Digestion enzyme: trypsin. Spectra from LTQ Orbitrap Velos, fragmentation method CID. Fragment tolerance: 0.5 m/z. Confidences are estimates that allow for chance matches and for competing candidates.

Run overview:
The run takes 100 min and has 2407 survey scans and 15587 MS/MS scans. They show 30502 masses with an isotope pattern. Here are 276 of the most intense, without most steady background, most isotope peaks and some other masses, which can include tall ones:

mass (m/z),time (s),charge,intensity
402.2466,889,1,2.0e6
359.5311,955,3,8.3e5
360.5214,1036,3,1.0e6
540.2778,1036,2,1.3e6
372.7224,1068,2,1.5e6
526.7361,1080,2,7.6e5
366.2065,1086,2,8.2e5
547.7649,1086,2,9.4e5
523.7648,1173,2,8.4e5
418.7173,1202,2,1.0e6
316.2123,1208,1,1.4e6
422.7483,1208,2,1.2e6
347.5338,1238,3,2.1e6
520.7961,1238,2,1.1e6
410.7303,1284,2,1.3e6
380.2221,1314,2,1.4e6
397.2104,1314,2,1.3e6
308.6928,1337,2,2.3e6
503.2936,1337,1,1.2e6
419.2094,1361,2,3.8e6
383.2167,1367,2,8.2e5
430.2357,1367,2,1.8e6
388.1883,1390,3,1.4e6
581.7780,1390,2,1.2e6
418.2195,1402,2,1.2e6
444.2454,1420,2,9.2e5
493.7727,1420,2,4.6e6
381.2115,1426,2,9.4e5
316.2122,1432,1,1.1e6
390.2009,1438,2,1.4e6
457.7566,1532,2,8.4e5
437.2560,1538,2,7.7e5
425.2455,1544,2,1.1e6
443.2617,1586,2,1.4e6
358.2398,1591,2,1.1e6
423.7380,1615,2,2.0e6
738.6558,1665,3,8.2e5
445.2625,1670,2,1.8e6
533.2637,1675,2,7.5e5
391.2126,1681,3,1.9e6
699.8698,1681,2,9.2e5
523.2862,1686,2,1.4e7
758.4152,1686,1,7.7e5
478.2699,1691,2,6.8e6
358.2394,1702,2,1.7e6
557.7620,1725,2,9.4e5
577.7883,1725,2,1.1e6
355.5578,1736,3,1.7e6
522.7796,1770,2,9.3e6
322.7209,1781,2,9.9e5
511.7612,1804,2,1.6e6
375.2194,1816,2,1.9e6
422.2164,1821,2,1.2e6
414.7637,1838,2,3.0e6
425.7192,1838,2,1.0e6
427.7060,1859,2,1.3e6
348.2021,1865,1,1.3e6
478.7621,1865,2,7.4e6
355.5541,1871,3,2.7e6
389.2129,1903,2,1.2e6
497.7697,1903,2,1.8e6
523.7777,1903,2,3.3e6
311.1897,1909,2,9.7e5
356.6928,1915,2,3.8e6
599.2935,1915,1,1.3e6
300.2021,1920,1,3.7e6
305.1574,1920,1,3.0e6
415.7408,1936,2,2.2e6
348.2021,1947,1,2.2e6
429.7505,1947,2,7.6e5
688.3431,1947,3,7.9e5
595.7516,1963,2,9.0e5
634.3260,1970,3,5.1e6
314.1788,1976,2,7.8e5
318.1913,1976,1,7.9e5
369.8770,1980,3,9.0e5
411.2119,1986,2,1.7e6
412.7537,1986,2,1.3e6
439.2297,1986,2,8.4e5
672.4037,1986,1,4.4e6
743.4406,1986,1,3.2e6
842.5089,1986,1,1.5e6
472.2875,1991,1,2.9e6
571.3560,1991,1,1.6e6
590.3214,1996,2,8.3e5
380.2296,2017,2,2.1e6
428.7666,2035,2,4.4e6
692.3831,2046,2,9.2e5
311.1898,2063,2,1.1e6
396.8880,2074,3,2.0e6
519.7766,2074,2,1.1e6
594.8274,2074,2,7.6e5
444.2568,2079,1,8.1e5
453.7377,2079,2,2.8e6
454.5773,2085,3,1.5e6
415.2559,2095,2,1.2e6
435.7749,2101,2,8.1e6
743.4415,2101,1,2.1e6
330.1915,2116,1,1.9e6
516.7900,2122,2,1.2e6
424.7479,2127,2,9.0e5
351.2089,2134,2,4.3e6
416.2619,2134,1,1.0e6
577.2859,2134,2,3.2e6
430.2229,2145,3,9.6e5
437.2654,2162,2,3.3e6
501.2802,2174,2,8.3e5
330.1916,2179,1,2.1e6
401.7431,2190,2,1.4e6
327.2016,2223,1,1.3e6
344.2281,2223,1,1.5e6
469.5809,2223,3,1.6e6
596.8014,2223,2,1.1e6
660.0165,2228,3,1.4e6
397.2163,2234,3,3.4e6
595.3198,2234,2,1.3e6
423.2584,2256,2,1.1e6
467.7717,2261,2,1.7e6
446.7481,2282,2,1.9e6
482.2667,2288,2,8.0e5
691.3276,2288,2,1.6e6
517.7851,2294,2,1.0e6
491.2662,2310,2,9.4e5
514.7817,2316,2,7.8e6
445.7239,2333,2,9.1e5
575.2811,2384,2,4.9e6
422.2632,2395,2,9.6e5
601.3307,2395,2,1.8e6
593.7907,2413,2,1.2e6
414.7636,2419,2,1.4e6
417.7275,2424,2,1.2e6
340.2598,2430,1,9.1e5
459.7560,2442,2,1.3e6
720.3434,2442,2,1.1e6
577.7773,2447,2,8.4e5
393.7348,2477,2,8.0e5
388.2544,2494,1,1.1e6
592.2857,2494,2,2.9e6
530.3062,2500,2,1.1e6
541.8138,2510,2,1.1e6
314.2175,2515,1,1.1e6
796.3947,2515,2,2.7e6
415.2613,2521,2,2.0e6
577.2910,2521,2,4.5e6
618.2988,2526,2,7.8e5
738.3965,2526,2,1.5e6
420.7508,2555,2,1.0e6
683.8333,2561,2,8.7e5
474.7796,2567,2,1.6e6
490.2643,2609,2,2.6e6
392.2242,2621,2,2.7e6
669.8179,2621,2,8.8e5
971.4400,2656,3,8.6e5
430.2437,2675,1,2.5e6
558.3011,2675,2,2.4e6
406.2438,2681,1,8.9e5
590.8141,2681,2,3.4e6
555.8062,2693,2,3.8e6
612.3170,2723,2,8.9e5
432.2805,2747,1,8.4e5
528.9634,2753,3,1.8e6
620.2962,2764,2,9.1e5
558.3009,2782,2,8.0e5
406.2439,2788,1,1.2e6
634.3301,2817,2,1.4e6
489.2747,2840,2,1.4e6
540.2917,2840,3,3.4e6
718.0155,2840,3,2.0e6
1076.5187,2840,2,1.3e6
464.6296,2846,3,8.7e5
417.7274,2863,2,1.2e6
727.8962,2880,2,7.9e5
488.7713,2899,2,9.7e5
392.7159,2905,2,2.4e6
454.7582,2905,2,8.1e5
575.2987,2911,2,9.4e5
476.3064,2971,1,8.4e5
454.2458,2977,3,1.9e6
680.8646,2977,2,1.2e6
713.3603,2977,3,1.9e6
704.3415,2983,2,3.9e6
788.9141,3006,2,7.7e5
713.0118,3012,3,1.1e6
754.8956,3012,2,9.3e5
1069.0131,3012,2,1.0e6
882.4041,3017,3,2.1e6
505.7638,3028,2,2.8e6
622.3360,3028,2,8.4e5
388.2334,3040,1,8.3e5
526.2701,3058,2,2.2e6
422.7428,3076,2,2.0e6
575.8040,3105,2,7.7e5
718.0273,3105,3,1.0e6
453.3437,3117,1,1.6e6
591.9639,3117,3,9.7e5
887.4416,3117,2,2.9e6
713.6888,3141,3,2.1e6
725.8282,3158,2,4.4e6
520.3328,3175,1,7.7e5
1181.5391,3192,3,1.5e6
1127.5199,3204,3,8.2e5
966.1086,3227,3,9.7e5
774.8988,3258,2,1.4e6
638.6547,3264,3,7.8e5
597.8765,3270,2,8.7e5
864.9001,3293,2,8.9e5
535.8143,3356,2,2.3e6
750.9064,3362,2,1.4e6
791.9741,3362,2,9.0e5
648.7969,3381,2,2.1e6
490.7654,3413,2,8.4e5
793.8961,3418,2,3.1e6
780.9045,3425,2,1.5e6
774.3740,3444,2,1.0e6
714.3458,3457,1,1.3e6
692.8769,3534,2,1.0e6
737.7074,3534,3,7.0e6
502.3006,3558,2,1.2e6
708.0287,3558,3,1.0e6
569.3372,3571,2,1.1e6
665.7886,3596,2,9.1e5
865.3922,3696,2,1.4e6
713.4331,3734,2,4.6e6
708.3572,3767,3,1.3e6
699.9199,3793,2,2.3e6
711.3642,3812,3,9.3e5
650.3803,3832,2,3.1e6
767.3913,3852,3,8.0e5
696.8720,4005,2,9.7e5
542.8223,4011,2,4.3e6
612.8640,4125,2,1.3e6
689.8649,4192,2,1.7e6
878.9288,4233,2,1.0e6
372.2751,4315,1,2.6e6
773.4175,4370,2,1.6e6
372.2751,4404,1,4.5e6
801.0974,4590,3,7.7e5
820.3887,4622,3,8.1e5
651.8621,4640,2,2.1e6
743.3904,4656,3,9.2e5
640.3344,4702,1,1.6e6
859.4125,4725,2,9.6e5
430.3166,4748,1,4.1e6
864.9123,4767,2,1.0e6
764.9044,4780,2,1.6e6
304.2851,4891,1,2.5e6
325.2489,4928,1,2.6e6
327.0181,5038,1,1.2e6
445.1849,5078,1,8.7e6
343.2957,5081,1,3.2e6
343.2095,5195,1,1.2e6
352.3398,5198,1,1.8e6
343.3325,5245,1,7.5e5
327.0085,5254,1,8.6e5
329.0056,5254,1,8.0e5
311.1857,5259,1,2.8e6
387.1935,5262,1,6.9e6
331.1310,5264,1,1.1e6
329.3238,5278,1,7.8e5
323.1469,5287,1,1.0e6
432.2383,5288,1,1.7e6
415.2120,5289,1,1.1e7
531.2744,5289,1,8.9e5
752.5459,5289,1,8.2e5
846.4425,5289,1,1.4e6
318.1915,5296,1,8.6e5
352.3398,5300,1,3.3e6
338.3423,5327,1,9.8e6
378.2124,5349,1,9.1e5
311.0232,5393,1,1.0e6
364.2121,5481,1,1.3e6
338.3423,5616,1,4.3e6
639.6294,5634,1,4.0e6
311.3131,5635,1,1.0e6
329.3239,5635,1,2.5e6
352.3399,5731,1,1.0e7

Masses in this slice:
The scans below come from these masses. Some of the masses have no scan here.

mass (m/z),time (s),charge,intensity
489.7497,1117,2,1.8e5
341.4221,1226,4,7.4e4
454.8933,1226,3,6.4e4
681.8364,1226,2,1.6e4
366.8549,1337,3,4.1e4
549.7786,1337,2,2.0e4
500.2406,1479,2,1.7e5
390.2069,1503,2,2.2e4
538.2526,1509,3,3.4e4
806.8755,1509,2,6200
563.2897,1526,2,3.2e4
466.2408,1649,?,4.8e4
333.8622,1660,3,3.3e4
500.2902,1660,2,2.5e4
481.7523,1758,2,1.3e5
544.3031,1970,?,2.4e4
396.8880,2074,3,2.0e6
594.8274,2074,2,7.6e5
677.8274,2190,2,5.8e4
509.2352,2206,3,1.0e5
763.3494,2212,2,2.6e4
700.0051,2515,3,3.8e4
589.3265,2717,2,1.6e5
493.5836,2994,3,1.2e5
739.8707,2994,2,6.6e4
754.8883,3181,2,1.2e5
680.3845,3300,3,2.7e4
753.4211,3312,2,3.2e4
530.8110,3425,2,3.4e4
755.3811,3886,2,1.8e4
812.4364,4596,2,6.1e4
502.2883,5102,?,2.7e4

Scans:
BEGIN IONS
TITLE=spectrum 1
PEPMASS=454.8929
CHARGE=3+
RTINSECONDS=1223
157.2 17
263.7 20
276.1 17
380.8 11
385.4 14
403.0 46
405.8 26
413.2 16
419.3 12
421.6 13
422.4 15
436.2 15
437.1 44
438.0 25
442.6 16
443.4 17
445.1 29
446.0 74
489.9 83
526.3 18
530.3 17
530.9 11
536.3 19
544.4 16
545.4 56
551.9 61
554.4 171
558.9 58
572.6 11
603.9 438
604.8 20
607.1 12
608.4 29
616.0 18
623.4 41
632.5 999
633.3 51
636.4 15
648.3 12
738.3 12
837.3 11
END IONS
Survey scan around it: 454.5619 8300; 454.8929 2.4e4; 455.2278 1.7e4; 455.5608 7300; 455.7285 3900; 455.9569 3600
Assignments: y8(2+) at 489.9, y9(2+) +E at 554.4, y10(2+) +V at 603.9, y10(3+) at 403.0, y11(2+) +G at 632.5, b11(2+) at 608.4, y9-H2O(2+) at 545.4
What it could be:
1) VGVEAHEDIHKE (confident)

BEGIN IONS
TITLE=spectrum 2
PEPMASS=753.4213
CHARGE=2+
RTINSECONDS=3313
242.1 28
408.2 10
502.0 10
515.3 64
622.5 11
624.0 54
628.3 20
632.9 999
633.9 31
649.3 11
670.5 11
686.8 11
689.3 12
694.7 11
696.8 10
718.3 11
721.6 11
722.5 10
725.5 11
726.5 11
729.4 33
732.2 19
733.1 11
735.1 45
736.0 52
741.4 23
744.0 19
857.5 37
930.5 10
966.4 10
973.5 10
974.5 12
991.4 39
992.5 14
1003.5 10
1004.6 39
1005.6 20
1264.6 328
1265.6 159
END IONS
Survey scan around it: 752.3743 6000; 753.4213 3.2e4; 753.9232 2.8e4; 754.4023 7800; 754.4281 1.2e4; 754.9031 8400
Assignments: y5 at 515.3, y7 +TL at 729.4, y8 +Q at 857.5, y9 +F at 1004.6, y11 +PY at 1264.6, y11(2+) at 632.9, b2 +LQ at 242.1, b8 at 991.4, y11-H2O(2+) at 624.0, b8 iso1 at 992.5, y9 iso1 at 1005.6, y11 iso1 at 1265.6
What it could be:
1) LQPYFQTLPVTAK (confident)

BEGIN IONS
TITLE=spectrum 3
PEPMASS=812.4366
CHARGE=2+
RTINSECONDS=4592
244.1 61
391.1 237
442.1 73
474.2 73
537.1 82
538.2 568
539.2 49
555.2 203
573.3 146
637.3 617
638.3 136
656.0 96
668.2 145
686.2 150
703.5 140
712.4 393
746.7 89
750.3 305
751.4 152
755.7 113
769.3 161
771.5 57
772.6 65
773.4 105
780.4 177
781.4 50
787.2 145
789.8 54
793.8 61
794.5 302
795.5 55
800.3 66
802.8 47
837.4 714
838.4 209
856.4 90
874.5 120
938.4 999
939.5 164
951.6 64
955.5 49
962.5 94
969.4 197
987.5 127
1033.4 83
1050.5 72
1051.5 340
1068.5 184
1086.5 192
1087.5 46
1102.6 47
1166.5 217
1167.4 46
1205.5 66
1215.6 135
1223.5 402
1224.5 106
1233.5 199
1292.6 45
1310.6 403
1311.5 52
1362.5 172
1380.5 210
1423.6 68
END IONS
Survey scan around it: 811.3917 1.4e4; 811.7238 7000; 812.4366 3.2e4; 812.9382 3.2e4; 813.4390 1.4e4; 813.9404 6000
Assignments: y2 +PK at 244.1, y3 +M(+15.99) at 391.1, y4 +F at 538.2, y5 +V at 637.3, y6 +L at 750.3, y7 +S at 837.4, y8 +T at 938.4, y9 +L at 1051.5, y10 +D at 1166.5, y11 +G at 1223.5, y12 +S at 1310.6, y12(2+) at 656.0, y13 +L at 1423.6, y13(2+) at 712.4, b6 at 573.3, b7 +L at 686.2, b8 +T at 787.2, b10 +SL at 987.5, b11 +V at 1086.5, b12 +F at 1233.5, b13 +M(+15.99) at 1380.5, y9-H2O at 1033.4, y11-H2O at 1205.5, y12-H2O at 1292.6, y13-H2O(2+) at 703.5, b6-H2O at 555.2, b7-H2O at 668.2, b8-H2O at 769.3, b9-H2O at 856.4, b10-H2O at 969.4, b11-H2O at 1068.5, b12-H2O at 1215.6, b13-H2O at 1362.5, y4 iso1 at 539.2, y5 iso1 at 638.3, y6 iso1 at 751.4, y7 iso1 at 838.4, y8 iso1 at 939.5, b11 iso1 at 1087.5, y10 iso1 at 1167.4, y11 iso1 at 1224.5, y12 iso1 at 1311.5
What it could be:
1) ISLSGDLTSLVFM(+15.99)PK (confident)

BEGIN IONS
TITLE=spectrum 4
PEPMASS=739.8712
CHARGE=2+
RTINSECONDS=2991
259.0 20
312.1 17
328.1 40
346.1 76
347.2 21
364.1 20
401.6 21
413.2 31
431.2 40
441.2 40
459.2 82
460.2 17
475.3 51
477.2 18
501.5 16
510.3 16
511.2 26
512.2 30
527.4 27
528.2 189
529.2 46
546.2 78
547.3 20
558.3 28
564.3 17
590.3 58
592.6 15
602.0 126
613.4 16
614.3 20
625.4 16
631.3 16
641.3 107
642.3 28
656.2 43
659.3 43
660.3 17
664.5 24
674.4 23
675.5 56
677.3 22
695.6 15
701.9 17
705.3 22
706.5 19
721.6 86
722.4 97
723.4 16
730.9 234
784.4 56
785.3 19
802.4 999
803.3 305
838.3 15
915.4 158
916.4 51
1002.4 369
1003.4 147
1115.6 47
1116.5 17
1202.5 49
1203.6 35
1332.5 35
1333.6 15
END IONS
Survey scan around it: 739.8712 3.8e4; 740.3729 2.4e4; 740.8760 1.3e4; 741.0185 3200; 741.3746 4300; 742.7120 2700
Assignments: y3 +AEK at 347.2, y4 +K at 475.3, y5 +D at 590.3, y6 +D at 705.3, y7 +P at 802.4, y8 +I at 915.4, y9 +S at 1002.4, y11 +SI at 1202.5, y11(2+) at 602.0, y12(2+) +F at 675.5, b3 +EFS at 364.1, b5 +IS at 564.3, b6 +I at 677.3, b11 at 1203.6, b12 +E at 1332.5, y7-H2O at 784.4, b2-H2O at 259.0, b3-H2O at 346.1, b4-H2O at 459.2, b5-H2O at 546.2, b6-H2O at 659.3, precursor-H2O(2+) at 730.9, b4-H2O iso1 at 460.2, b6-H2O iso1 at 660.3, y7 iso1 at 803.3, y8 iso1 at 916.4, y9 iso1 at 1003.4, b12 iso1 at 1333.6
What it could be:
1) EFSISIPDDKAEK (confident)

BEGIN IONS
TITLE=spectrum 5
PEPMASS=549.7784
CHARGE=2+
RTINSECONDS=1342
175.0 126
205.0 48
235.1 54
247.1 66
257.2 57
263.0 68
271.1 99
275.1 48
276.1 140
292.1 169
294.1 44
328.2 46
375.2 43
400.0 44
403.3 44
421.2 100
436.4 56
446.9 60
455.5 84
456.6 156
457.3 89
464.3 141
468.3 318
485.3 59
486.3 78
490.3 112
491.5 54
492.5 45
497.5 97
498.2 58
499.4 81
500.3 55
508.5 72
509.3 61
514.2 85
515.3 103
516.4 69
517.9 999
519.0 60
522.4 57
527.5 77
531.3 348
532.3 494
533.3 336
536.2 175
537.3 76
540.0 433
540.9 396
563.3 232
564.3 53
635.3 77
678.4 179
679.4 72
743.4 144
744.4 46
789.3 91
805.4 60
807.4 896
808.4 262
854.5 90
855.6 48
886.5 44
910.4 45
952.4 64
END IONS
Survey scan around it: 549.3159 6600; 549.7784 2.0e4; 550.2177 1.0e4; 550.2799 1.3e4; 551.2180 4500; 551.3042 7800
Assignments: y2 +M(+15.99)K at 294.1, y4 +GI at 464.3, y5 +V at 563.3, y6 +D at 678.4, y7 +E at 807.4, y8(2+) +K at 468.3, b2 +YK at 292.1, b3 +E at 421.2, b4 +D at 536.2, b5 +V at 635.3, b7 +GI at 805.4, b8 +M(+15.99) at 952.4, y2-H2O at 276.1, y7-H2O at 789.3, b2-NH3 at 275.1, b4 iso1 at 537.3, y5 iso1 at 564.3, y6 iso1 at 679.4, y7 iso1 at 808.4
What it could be:
1) YKEDVGIM(+15.99)K (confident)

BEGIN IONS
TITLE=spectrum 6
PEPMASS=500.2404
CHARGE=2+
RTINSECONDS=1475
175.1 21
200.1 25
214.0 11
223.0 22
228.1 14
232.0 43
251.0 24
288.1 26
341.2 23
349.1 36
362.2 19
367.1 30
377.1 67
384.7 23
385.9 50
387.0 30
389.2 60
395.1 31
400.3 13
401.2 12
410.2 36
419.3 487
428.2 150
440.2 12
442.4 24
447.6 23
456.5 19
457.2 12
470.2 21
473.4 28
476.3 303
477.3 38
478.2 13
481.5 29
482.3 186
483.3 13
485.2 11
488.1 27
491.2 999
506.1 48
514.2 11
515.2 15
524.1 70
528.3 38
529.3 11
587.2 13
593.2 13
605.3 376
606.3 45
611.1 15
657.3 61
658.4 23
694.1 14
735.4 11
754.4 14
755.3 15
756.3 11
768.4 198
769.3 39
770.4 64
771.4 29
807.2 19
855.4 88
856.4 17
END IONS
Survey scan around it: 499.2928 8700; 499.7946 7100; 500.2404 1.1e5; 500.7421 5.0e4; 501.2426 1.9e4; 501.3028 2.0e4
Assignments: y1 +R at 175.1, y2 +L at 288.1, y3 +T at 389.2, y4 +S at 476.3, y5 +E at 605.3, y6 +Y at 768.4, y6(2+) at 384.7, y7 +S at 855.4, y7(2+) at 428.2, b3 +SGS at 232.0, b4 +Y at 395.1, b5 +E at 524.1, y7-H2O(2+) at 419.3, b4-H2O at 377.1, b5-H2O at 506.1, a4 at 367.1, precursor-H2O(2+) at 491.2, y4 iso1 at 477.3, y5 iso1 at 606.3, y6 iso1 at 769.3, y7 iso1 at 856.4
What it could be:
1) SGSYESTLR (confident)

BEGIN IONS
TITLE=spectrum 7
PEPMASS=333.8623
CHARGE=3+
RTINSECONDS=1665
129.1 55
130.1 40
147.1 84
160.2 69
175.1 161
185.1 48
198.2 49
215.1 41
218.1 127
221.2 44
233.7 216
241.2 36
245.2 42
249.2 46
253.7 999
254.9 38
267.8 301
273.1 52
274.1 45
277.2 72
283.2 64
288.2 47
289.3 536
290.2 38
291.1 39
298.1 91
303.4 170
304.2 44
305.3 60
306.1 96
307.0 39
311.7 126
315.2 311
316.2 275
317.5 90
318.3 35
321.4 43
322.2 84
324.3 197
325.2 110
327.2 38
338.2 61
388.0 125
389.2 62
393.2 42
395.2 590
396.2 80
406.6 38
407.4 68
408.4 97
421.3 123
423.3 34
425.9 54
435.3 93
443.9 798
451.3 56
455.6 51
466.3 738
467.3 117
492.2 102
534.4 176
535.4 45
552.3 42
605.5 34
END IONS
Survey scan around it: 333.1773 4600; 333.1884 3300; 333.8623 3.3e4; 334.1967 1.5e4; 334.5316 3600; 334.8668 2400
Assignments: y1 +R at 175.1, y2 +Y at 338.2, y3 +G at 395.2, y4 +A at 466.3, y4(2+) at 233.7, y5(2+) +V at 283.2, y7(2+) +HL at 408.4, y8(2+) +A at 443.9, b2 +LA at 185.1, b3 +H at 322.2, b4 +L at 435.3, b4(2+) at 218.1, b5 +V at 534.4, b5(2+) at 267.8, b6 +A at 605.5, b6(2+) at 303.4, y3 iso1 at 396.2, y4 iso1 at 467.3, b5 iso1 at 535.4
What it could be:
1) LAHLVAGYR (confident)

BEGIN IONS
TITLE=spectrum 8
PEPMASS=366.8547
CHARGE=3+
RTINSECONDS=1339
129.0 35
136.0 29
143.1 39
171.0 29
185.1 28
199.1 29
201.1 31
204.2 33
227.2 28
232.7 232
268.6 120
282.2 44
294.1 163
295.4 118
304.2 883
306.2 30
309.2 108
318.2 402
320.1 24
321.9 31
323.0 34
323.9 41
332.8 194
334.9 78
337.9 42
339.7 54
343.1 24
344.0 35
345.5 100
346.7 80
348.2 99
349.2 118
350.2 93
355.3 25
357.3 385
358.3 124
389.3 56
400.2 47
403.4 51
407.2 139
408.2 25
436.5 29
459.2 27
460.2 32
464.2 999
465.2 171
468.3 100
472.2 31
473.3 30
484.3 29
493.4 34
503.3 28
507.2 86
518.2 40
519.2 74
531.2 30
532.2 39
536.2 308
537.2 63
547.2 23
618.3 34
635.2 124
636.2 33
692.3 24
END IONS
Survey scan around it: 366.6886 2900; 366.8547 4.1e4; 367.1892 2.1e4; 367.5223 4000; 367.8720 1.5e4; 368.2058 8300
Same neutral mass as scan 5, at another charge and at about the same time. Recurring here: that scan's b4, b5, y2, y4 and y8(2+).
Assignments: y2 +M(+15.99)K at 294.1, y3 +I at 407.2, y4 +G at 464.2, y4(2+) at 232.7, y5(2+) +V at 282.2, y6(2+) +D at 339.7, y8(2+) +KE at 468.3, b4 at 536.2, b4(2+) at 268.6, b5 +V at 635.2, b5(2+) at 318.2, b6 +G at 692.3, y1-H2O at 129.0, b4-H2O at 518.2, b5-H2O(2+) at 309.2, y3 iso1 at 408.2, y4 iso1 at 465.2, b4 iso1 at 537.2, b5 iso1 at 636.2
What it could be:
1) YKEDVGIM(+15.99)K (confident)

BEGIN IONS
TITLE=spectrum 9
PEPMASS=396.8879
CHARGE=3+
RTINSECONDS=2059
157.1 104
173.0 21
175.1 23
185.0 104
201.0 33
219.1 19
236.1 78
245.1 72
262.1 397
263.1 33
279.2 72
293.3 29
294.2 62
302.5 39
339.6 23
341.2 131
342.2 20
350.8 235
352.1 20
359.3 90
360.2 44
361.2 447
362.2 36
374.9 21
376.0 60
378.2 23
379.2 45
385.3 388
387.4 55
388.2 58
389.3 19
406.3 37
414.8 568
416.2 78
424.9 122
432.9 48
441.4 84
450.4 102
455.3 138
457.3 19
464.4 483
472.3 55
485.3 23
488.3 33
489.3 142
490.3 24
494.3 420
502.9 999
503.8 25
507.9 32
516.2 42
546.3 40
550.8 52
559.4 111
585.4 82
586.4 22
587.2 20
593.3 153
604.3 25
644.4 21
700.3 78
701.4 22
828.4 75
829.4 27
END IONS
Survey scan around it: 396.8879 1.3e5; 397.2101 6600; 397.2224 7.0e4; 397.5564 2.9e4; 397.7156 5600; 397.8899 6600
Assignments: y1 +R at 175.1, y2 +S at 262.1, y3 +V at 361.2, y4 +Q at 489.3, y5 +D at 604.3, y7(2+) +PF at 424.9, y8(2+) +R at 502.9, y9(2+) +L at 559.4, b2 +AL at 185.0, b3 +R at 341.2, b5 +PF at 585.4, b5(2+) at 293.3, b6 +D at 700.3, b6(2+) at 350.8, b7 +Q at 828.4, b7(2+) at 414.8, b8(2+) +V at 464.4, b9(2+) +S at 507.9, y4-NH3 at 472.3, b8-H2O(2+) at 455.3, a2 or y1-H2O at 157.1, y3 iso1 at 362.2, y4 iso1 at 490.3, b5 iso1 at 586.4, b6 iso1 at 701.4, b7 iso1 at 829.4
What it could be:
1) ALRPFDQVSR (confident)

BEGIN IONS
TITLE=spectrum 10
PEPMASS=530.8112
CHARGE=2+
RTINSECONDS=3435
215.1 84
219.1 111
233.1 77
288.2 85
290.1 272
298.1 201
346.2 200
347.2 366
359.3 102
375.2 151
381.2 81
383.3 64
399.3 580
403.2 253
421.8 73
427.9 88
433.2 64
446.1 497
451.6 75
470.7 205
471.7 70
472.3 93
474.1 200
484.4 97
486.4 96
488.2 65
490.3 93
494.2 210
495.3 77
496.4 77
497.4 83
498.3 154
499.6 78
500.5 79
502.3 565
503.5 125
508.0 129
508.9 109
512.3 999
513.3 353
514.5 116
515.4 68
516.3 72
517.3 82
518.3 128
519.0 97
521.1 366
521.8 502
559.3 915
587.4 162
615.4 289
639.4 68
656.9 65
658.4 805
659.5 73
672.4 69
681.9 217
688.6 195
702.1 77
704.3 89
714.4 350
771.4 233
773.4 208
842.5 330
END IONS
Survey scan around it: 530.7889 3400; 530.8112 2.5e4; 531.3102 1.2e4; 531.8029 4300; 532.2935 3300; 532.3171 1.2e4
Assignments: y3 +GDR at 347.2, y4 +V at 446.1, y5 +I at 559.3, y6 +V at 658.4, y8 +AL at 842.5, y8(2+) at 421.8, b2 +FA at 219.1, b4 +AL at 403.2, b5 +V at 502.3, b6 +I at 615.4, b7 +V at 714.4, a4 at 375.2, a6 at 587.4, y2 or b3 at 290.1, y7 or b8 at 771.4, precursor-H2O(2+) at 521.8, b5 iso1 at 503.5, y6 iso1 at 659.5
What it could be:
1) FAALVIVGDR (confident)

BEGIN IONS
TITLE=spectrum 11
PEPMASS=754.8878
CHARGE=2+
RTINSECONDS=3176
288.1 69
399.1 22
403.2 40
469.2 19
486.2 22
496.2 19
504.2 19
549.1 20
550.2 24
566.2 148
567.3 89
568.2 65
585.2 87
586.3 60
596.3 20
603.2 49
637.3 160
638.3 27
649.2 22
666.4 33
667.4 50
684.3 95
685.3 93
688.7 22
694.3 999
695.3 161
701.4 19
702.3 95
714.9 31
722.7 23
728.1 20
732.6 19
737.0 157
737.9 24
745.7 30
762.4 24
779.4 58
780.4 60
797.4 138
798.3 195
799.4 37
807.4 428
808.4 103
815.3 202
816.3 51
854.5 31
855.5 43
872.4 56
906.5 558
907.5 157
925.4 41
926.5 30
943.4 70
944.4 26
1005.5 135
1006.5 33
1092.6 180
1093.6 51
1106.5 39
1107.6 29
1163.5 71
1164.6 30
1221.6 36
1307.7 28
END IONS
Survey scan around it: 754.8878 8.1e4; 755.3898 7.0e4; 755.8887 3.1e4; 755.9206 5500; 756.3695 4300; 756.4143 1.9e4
Assignments: y2 +LR at 288.1, y3 +D at 403.2, y4 +Y at 566.2, y5 +A at 637.3, y6 +G at 694.3, y7 +L at 807.4, y8 +V at 906.5, y9 +V at 1005.5, y10 +S at 1092.6, y11 +A at 1163.5, y13 +GS at 1307.7, b6 at 504.2, b7 +V at 603.2, b8 +V at 702.3, b9 +L at 815.3, b10 +G at 872.4, b11 +A at 943.4, b12 +Y at 1106.5, b13 +D at 1221.6, b5-H2O at 399.1, b6-H2O at 486.2, b7-H2O at 585.2, b8-H2O at 684.3, b9-H2O at 797.4, b9-NH3 at 798.3, b10-H2O at 854.5, b10-NH3 at 855.5, b11-H2O at 925.4, y5 iso1 at 638.3, y6 iso1 at 695.3, b9-NH3 iso1 at 799.4, y7 iso1 at 808.4, b9 iso1 at 816.3, y8 iso1 at 907.5, b11 iso1 at 944.4, y9 iso1 at 1006.5, y10 iso1 at 1093.6, b12 iso1 at 1107.6, y11 iso1 at 1164.6
What it could be:
1) NSGSASVVLGAYDLR (confident)

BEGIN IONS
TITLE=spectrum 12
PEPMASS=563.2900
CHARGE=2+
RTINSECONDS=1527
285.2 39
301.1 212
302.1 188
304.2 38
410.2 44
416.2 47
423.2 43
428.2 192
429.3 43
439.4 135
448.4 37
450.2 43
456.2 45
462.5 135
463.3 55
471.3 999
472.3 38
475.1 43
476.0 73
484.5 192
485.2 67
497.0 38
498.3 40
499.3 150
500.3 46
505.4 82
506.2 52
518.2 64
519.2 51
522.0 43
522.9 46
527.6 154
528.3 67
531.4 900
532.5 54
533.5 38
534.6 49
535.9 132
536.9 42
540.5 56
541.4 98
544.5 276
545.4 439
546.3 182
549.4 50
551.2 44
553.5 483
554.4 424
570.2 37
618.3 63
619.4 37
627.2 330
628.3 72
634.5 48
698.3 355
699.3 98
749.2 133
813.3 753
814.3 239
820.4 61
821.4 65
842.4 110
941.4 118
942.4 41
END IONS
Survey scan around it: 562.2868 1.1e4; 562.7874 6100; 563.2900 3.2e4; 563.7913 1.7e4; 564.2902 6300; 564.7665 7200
Assignments: y3 +M(+15.99)TR at 423.2, y4 +F at 570.2, y5 +G at 627.2, y6 +A at 698.3, y7 +D at 813.3, y8 +K at 941.4, y8(2+) at 471.3, b4 at 428.2, b5 +A at 499.3, b4-H2O at 410.2, a3 at 285.2, b4 iso1 at 429.3, b5 iso1 at 500.3, y5 iso1 at 628.3, y6 iso1 at 699.3, y7 iso1 at 814.3, y8 iso1 at 942.4
What it could be:
1) ALKDAGFM(+15.99)TR (confident)

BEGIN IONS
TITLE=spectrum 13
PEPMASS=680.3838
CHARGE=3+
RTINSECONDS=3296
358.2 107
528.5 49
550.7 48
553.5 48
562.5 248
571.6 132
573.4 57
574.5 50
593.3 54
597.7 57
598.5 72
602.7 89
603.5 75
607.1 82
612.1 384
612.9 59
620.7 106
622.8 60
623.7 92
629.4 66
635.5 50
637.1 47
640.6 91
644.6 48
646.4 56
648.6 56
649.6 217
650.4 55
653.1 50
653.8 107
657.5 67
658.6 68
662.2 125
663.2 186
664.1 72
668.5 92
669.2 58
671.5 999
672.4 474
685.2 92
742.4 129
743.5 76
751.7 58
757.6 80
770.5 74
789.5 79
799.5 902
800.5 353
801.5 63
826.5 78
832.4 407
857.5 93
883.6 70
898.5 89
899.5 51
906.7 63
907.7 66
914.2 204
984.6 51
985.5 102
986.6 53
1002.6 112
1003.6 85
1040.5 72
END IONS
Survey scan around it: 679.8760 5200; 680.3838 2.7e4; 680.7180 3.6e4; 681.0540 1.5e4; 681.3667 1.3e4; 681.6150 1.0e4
Assignments: y7 at 671.5, y8 +A at 742.4, y9 +G at 799.5, y10 +V at 898.5, y18(2+) at 857.5, y19(2+) +L at 914.2, b6 at 668.5, b10 at 1040.5, b11(2+) +T at 571.6, b13(2+) +VG at 649.6, b14(2+) +A at 685.2, b11-H2O(2+) at 562.5, b12-H2O(2+) at 612.1, b13-H2O(2+) or a6 at 640.6, y7 iso1 at 672.4, y8 iso1 at 743.5, y9 iso1 at 800.5
What it could be:
1) VLLVDKDGSITVGAPAVEGAK (probable)

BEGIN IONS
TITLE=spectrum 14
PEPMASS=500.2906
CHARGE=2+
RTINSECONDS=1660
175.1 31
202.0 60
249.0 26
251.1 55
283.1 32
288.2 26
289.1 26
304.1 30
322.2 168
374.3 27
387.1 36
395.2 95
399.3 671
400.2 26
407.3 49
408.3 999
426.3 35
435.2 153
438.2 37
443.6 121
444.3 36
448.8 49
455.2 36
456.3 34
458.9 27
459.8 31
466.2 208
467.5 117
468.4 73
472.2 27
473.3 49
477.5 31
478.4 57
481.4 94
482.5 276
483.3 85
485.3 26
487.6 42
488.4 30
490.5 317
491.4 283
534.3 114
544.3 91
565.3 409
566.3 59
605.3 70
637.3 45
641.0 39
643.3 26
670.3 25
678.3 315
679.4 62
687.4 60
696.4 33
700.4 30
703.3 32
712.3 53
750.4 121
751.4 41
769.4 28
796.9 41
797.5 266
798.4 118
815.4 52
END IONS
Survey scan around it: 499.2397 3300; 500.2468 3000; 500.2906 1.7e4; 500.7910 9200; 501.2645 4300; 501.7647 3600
The same neutral mass as scan 7, in a different charge state and at about the same time. Shared peaks include scan 7's b3, b4, b5, b6, y1, y3, y4 and y7(2+).
Assignments: y1 +R at 175.1, y3 +GY at 395.2, y4 +A at 466.2, y5 +V at 565.3, y6 +L at 678.3, y7 +H at 815.4, y7(2+) at 408.3, b3 +LAH at 322.2, b4 +L at 435.2, b5 +V at 534.3, b6 +A at 605.3, b3-H2O at 304.1, a8 or y7-H2O at 797.5, y5 iso1 at 566.3, y6 iso1 at 679.4
What it could be:
1) LAHLVAGYR (confident)

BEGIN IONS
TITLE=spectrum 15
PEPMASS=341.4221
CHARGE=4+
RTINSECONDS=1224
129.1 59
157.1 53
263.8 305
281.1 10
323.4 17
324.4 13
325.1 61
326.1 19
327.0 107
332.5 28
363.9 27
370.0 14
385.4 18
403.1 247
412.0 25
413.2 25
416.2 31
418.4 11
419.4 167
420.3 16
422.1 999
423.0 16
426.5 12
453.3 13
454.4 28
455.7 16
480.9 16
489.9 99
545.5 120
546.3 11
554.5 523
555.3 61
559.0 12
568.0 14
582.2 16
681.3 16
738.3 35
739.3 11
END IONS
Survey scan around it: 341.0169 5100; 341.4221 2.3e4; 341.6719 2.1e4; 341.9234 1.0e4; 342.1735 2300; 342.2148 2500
Same neutral mass as scan 1, in a different charge state and at about the same time. Recurring here: that scan's y8(2+), y9(2+) and y10(3+).
Assignments: y4(2+) at 263.8, y7(2+) +HED at 454.4, y8(2+) +A at 489.9, y8(3+) at 327.0, y9(2+) +E at 554.5, y10(3+) +V at 403.1, y11(3+) +G at 422.1, b2 +VG at 157.1, b8(2+) at 419.4, y9-H2O(2+) at 545.5, a2 at 129.1
What it could be:
1) VGVEAHEDIHKE (confident)

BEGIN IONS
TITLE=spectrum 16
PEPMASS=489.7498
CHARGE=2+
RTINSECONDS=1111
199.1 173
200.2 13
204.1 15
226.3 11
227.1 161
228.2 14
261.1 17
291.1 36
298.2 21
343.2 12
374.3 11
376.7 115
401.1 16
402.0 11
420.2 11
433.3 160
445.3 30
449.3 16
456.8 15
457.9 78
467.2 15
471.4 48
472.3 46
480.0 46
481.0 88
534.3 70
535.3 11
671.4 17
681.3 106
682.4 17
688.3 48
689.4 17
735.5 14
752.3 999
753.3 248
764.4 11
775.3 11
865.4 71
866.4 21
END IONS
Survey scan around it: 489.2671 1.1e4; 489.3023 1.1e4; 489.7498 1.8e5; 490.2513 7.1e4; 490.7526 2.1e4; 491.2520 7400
Assignments: y2 +GK at 204.1, y3 +S at 291.1, y5 +NE at 534.3, y6 +M(+15.99) at 681.3, y7 +A at 752.3, y7(2+) at 376.7, y8 +L at 865.4, y8(2+) at 433.3, b2 +IL at 227.1, b3 +A at 298.2, b4 +M(+15.99) at 445.3, b6 +NE at 688.3, a2 at 199.1, precursor-H2O(2+) at 481.0, y5 iso1 at 535.3, y6 iso1 at 682.4, b6 iso1 at 689.4, y7 iso1 at 753.3, y8 iso1 at 866.4
What it could be:
1) ILAM(+15.99)NESGK (confident)

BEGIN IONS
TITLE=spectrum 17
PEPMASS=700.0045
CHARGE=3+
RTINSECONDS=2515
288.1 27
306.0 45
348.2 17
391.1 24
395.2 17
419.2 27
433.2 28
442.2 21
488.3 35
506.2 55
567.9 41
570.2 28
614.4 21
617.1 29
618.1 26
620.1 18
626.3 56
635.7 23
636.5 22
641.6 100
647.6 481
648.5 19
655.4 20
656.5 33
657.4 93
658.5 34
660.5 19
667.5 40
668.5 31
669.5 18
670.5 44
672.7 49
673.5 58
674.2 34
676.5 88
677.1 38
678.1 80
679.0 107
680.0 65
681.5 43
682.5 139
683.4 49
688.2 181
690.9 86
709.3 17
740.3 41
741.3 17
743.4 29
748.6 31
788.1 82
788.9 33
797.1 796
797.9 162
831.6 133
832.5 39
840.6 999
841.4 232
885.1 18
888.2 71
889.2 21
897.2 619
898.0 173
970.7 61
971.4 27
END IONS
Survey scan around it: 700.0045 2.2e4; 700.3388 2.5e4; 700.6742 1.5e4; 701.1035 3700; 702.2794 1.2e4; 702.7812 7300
Assignments: y4 at 433.2, y5 +H at 570.2, y7 +AV at 740.3, y11(2+) at 567.9, y13(2+) +FV at 690.9, y14(2+) +D at 748.6, y15(2+) +P at 797.1, y16(2+) +S at 840.6, y17(2+) +I at 897.2, y18(3+) +M(+15.99) at 647.6, y19(3+) +S at 676.5, b3 +ASM(+15.99) at 306.0, b4 +I at 419.2, b5 +S at 506.2, y15-H2O(2+) at 788.1, y16-H2O(2+) at 831.6, b3-H2O at 288.1, b5-H2O at 488.3, y7 iso1 at 741.3
What it could be:
1) ASM(+15.99)ISPDFVGHTVAVHN(+0.98)GNK (likely)
2) ASM(+15.99)ISPDFVGHTVAVHNGN(+0.98)K (unlikely)
Same sequence; the site is what is uncertain.

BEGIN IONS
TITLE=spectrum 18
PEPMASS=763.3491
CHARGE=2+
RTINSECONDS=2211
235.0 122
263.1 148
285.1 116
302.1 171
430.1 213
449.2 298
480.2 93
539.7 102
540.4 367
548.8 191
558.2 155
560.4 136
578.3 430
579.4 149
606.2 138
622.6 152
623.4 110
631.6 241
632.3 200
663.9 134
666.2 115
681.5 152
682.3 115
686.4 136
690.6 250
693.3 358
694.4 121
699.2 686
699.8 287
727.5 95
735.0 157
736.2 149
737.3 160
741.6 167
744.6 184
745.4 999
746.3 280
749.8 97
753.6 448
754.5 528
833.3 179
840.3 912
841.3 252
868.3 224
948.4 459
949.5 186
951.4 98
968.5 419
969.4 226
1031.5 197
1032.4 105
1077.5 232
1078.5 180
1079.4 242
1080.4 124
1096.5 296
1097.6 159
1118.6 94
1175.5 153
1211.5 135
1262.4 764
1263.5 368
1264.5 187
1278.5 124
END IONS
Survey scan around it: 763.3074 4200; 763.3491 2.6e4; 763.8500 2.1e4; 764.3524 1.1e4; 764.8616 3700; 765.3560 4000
Assignments: y4 at 449.2, y5 +E at 578.3, y6 +D at 693.3, y7 +F at 840.3, y8 +K at 968.5, y9 +Q at 1096.5, y9(2+) at 548.8, y10 +D at 1211.5, y11(2+) +W at 699.2, y12(2+) +A at 735.0, b4 at 430.1, b5 +Q at 558.2, b6 +K at 686.4, b7 +F at 833.3, b8 +D at 948.4, b9 +E at 1077.5, b11 +SN at 1278.5, precursor-H2O(2+) at 754.5, y5 iso1 at 579.4, y6 iso1 at 694.4, y7 iso1 at 841.3, b8 iso1 at 949.5, y8 iso1 at 969.4, y9 iso1 at 1097.6
What it could be:
1) GAWDQKFDESNTK (confident)

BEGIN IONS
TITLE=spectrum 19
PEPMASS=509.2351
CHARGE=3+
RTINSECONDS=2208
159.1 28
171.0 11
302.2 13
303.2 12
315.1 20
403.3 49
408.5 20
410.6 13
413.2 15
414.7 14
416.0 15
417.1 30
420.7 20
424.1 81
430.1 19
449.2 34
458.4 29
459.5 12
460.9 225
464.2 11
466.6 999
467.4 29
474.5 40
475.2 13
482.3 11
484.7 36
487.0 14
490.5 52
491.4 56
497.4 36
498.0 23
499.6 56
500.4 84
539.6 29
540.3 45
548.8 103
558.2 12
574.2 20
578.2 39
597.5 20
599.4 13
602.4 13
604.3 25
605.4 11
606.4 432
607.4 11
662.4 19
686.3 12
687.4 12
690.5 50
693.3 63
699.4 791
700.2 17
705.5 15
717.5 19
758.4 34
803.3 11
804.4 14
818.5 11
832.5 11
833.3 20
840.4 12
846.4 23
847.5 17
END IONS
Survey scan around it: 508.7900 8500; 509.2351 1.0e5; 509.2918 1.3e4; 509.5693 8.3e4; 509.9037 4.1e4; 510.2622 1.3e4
Same neutral mass as scan 18, at another charge and at about the same time. Shared peaks include that scan's y4, y5, y6, y9(2+) and y11(2+).
Assignments: y4 at 449.2, y5 +E at 578.2, y6 +D at 693.3, y7(2+) +F at 420.7, y8(2+) +K at 484.7, y9(2+) +Q at 548.8, y10(2+) +D at 606.4, y11(2+) +W at 699.4, y11(3+) at 466.6, b3 +GAW at 315.1, b7(2+) at 417.1, y11-H2O(3+) or y11-NH3(3+) at 460.9, immonium W at 159.1
What it could be:
1) GAWDQKFDESNTK (confident)

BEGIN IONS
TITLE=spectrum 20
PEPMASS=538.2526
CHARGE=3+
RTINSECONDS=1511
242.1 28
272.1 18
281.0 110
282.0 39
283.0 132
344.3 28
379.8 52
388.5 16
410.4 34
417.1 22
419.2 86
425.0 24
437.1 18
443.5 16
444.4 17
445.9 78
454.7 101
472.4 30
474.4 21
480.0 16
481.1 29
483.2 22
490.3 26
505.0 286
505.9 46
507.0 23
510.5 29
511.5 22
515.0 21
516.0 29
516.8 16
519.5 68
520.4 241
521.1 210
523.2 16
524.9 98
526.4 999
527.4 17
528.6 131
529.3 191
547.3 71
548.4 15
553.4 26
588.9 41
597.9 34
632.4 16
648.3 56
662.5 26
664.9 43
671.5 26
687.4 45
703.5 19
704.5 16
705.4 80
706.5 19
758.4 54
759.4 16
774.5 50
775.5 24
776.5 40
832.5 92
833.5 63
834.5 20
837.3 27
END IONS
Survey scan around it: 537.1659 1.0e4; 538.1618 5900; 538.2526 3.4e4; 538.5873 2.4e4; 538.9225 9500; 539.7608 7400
Assignments: y4 at 490.3, y5 +G at 547.3, y6 +T at 648.3, y7 +G at 705.4, y8 +A at 776.5, b8 at 837.3, b9(2+) +A at 454.7, b13(2+) at 597.9, b14(2+) +F at 671.5, y5-H2O at 529.3, y7-H2O at 687.4, b11-H2O(2+) at 524.9, y3 or b8(2+) at 419.2, y5 iso1 at 548.4, y7 iso1 at 706.5
What it could be:
1) EHGAQEGQAGTGAFPR (confident)

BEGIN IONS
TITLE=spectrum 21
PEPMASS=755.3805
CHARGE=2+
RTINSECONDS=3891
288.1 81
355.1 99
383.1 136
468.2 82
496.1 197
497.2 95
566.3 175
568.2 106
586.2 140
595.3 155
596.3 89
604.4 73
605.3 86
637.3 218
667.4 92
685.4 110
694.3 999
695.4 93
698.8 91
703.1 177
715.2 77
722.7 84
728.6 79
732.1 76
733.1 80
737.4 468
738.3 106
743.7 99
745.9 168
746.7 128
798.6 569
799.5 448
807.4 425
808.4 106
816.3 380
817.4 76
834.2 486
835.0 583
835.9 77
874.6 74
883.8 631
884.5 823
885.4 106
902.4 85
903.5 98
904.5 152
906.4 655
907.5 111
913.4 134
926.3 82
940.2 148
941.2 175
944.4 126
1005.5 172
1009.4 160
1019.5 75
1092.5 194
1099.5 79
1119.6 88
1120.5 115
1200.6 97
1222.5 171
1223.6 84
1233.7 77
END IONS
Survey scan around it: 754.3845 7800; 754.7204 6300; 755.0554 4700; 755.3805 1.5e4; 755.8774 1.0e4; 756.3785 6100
Against scan 11, the neutral mass is about 0.99 Da heavier. Shared peaks include scan 11's y2, y4, y5, y6, y7, y8, y9 and y10.
Assignments: y2 +LR at 288.1, y4 +YD at 566.3, y5 +A at 637.3, y6 +G at 694.3, y7 +L at 807.4, y8 +V at 906.4, y9 +V at 1005.5, y10 +S at 1092.5, b7 at 604.4, b8 +V at 703.1, b9 +L at 816.3, b11 +GA at 944.4, b13 +YD at 1222.5, y12-NH3 at 1233.7, b7-H2O at 586.2, b11-H2O at 926.3, y6 iso1 at 695.4, y7 iso1 at 808.4, b9 iso1 at 817.4, y8 iso1 at 907.5, b13 iso1 at 1223.6
What it could be:
1) N(+0.98)SGSASVVLGAYDLR (probable)

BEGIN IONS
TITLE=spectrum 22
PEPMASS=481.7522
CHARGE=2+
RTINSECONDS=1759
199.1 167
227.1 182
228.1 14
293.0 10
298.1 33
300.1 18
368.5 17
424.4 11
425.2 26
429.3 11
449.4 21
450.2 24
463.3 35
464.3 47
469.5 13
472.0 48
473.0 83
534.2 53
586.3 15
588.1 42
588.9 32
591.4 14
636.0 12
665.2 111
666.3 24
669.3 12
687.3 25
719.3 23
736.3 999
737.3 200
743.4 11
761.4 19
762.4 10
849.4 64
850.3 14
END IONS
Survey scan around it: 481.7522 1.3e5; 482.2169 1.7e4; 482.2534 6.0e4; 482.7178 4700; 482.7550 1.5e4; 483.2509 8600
Relative to scan 16, the neutral mass is about 16.00 Da lighter. The peaks in common include scan 16's b2, b3 and y5. Moved by the same mass, divided by the ion's charge: scan 16's y6 to 665.2, y7 to 736.3, y8 to 849.4, y8(2+) to 425.2.
Assignments: y5 at 534.2, y6 +M at 665.2, y7 +A at 736.3, y8 +L at 849.4, y8(2+) at 425.2, b2 +IL at 227.1, b3 +A at 298.1, y7-NH3 at 719.3, a2 at 199.1, precursor-H2O(2+) at 473.0, y6 iso1 at 666.3, y7 iso1 at 737.3, y8 iso1 at 850.3
What it could be:
1) ILAMNESGK (confident)

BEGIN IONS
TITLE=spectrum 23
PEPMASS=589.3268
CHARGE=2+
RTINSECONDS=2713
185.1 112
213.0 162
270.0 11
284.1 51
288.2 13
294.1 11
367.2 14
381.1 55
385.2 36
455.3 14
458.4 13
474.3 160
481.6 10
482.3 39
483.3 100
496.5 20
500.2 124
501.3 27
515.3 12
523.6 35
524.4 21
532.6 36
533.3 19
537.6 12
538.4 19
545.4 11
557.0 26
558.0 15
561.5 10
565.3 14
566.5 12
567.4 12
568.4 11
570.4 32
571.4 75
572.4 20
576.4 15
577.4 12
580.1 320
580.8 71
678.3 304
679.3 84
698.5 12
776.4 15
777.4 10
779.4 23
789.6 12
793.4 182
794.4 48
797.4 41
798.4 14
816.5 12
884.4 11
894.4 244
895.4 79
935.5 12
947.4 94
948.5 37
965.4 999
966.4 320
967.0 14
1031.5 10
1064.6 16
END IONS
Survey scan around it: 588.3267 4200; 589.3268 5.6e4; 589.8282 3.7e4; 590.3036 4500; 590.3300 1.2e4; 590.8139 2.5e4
Assignments: y3 +SFK at 381.1, y6 +PTV at 678.3, y7 +D at 793.4, y8 +T at 894.4, y9 +A at 965.4, y9(2+) at 483.3, b2 +LV at 213.0, b3 +A at 284.1, b4 +T at 385.2, b5 +D at 500.2, b8 +PTV at 797.4, y9-H2O at 947.4, y9-H2O(2+) at 474.3, b5-H2O at 482.3, b8-H2O at 779.4, a2 at 185.1, precursor-H2O(2+) at 580.1, b5 iso1 at 501.3, y6 iso1 at 679.3, y7 iso1 at 794.4, b8 iso1 at 798.4, y8 iso1 at 895.4, y9 iso1 at 966.4
What it could be:
1) LVATDPTVSFK (confident)

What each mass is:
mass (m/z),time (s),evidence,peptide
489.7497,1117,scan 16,ILAM(+15.99)NESGK
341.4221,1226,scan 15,VGVEAHEDIHKE
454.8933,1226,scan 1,VGVEAHEDIHKE
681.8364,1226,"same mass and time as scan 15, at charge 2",VGVEAHEDIHKE
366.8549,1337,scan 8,YKEDVGIM(+15.99)K
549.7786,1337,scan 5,YKEDVGIM(+15.99)K
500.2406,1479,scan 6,SGSYESTLR
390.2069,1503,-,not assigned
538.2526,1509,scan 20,EHGAQEGQAGTGAFPR
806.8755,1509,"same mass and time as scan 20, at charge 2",EHGAQEGQAGTGAFPR
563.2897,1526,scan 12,ALKDAGFM(+15.99)TR
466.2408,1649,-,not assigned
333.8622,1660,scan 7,LAHLVAGYR
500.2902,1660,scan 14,LAHLVAGYR
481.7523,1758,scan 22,ILAMNESGK
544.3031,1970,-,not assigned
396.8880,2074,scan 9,ALRPFDQVSR
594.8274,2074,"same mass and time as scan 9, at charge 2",ALRPFDQVSR
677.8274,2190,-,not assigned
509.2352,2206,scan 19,GAWDQKFDESNTK
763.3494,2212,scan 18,GAWDQKFDESNTK
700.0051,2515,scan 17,ASM(+15.99)ISPDFVGHTVAVHN(+0.98)GNK (site uncertain)
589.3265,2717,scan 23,LVATDPTVSFK
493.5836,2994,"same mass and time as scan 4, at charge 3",EFSISIPDDKAEK
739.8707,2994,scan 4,EFSISIPDDKAEK
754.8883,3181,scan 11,NSGSASVVLGAYDLR
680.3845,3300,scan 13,VLLVDKDGSITVGAPAVEGAK
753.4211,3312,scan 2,LQPYFQTLPVTAK
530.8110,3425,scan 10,FAALVIVGDR
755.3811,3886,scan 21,N(+0.98)SGSASVVLGAYDLR
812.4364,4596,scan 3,ISLSGDLTSLVFM(+15.99)PK
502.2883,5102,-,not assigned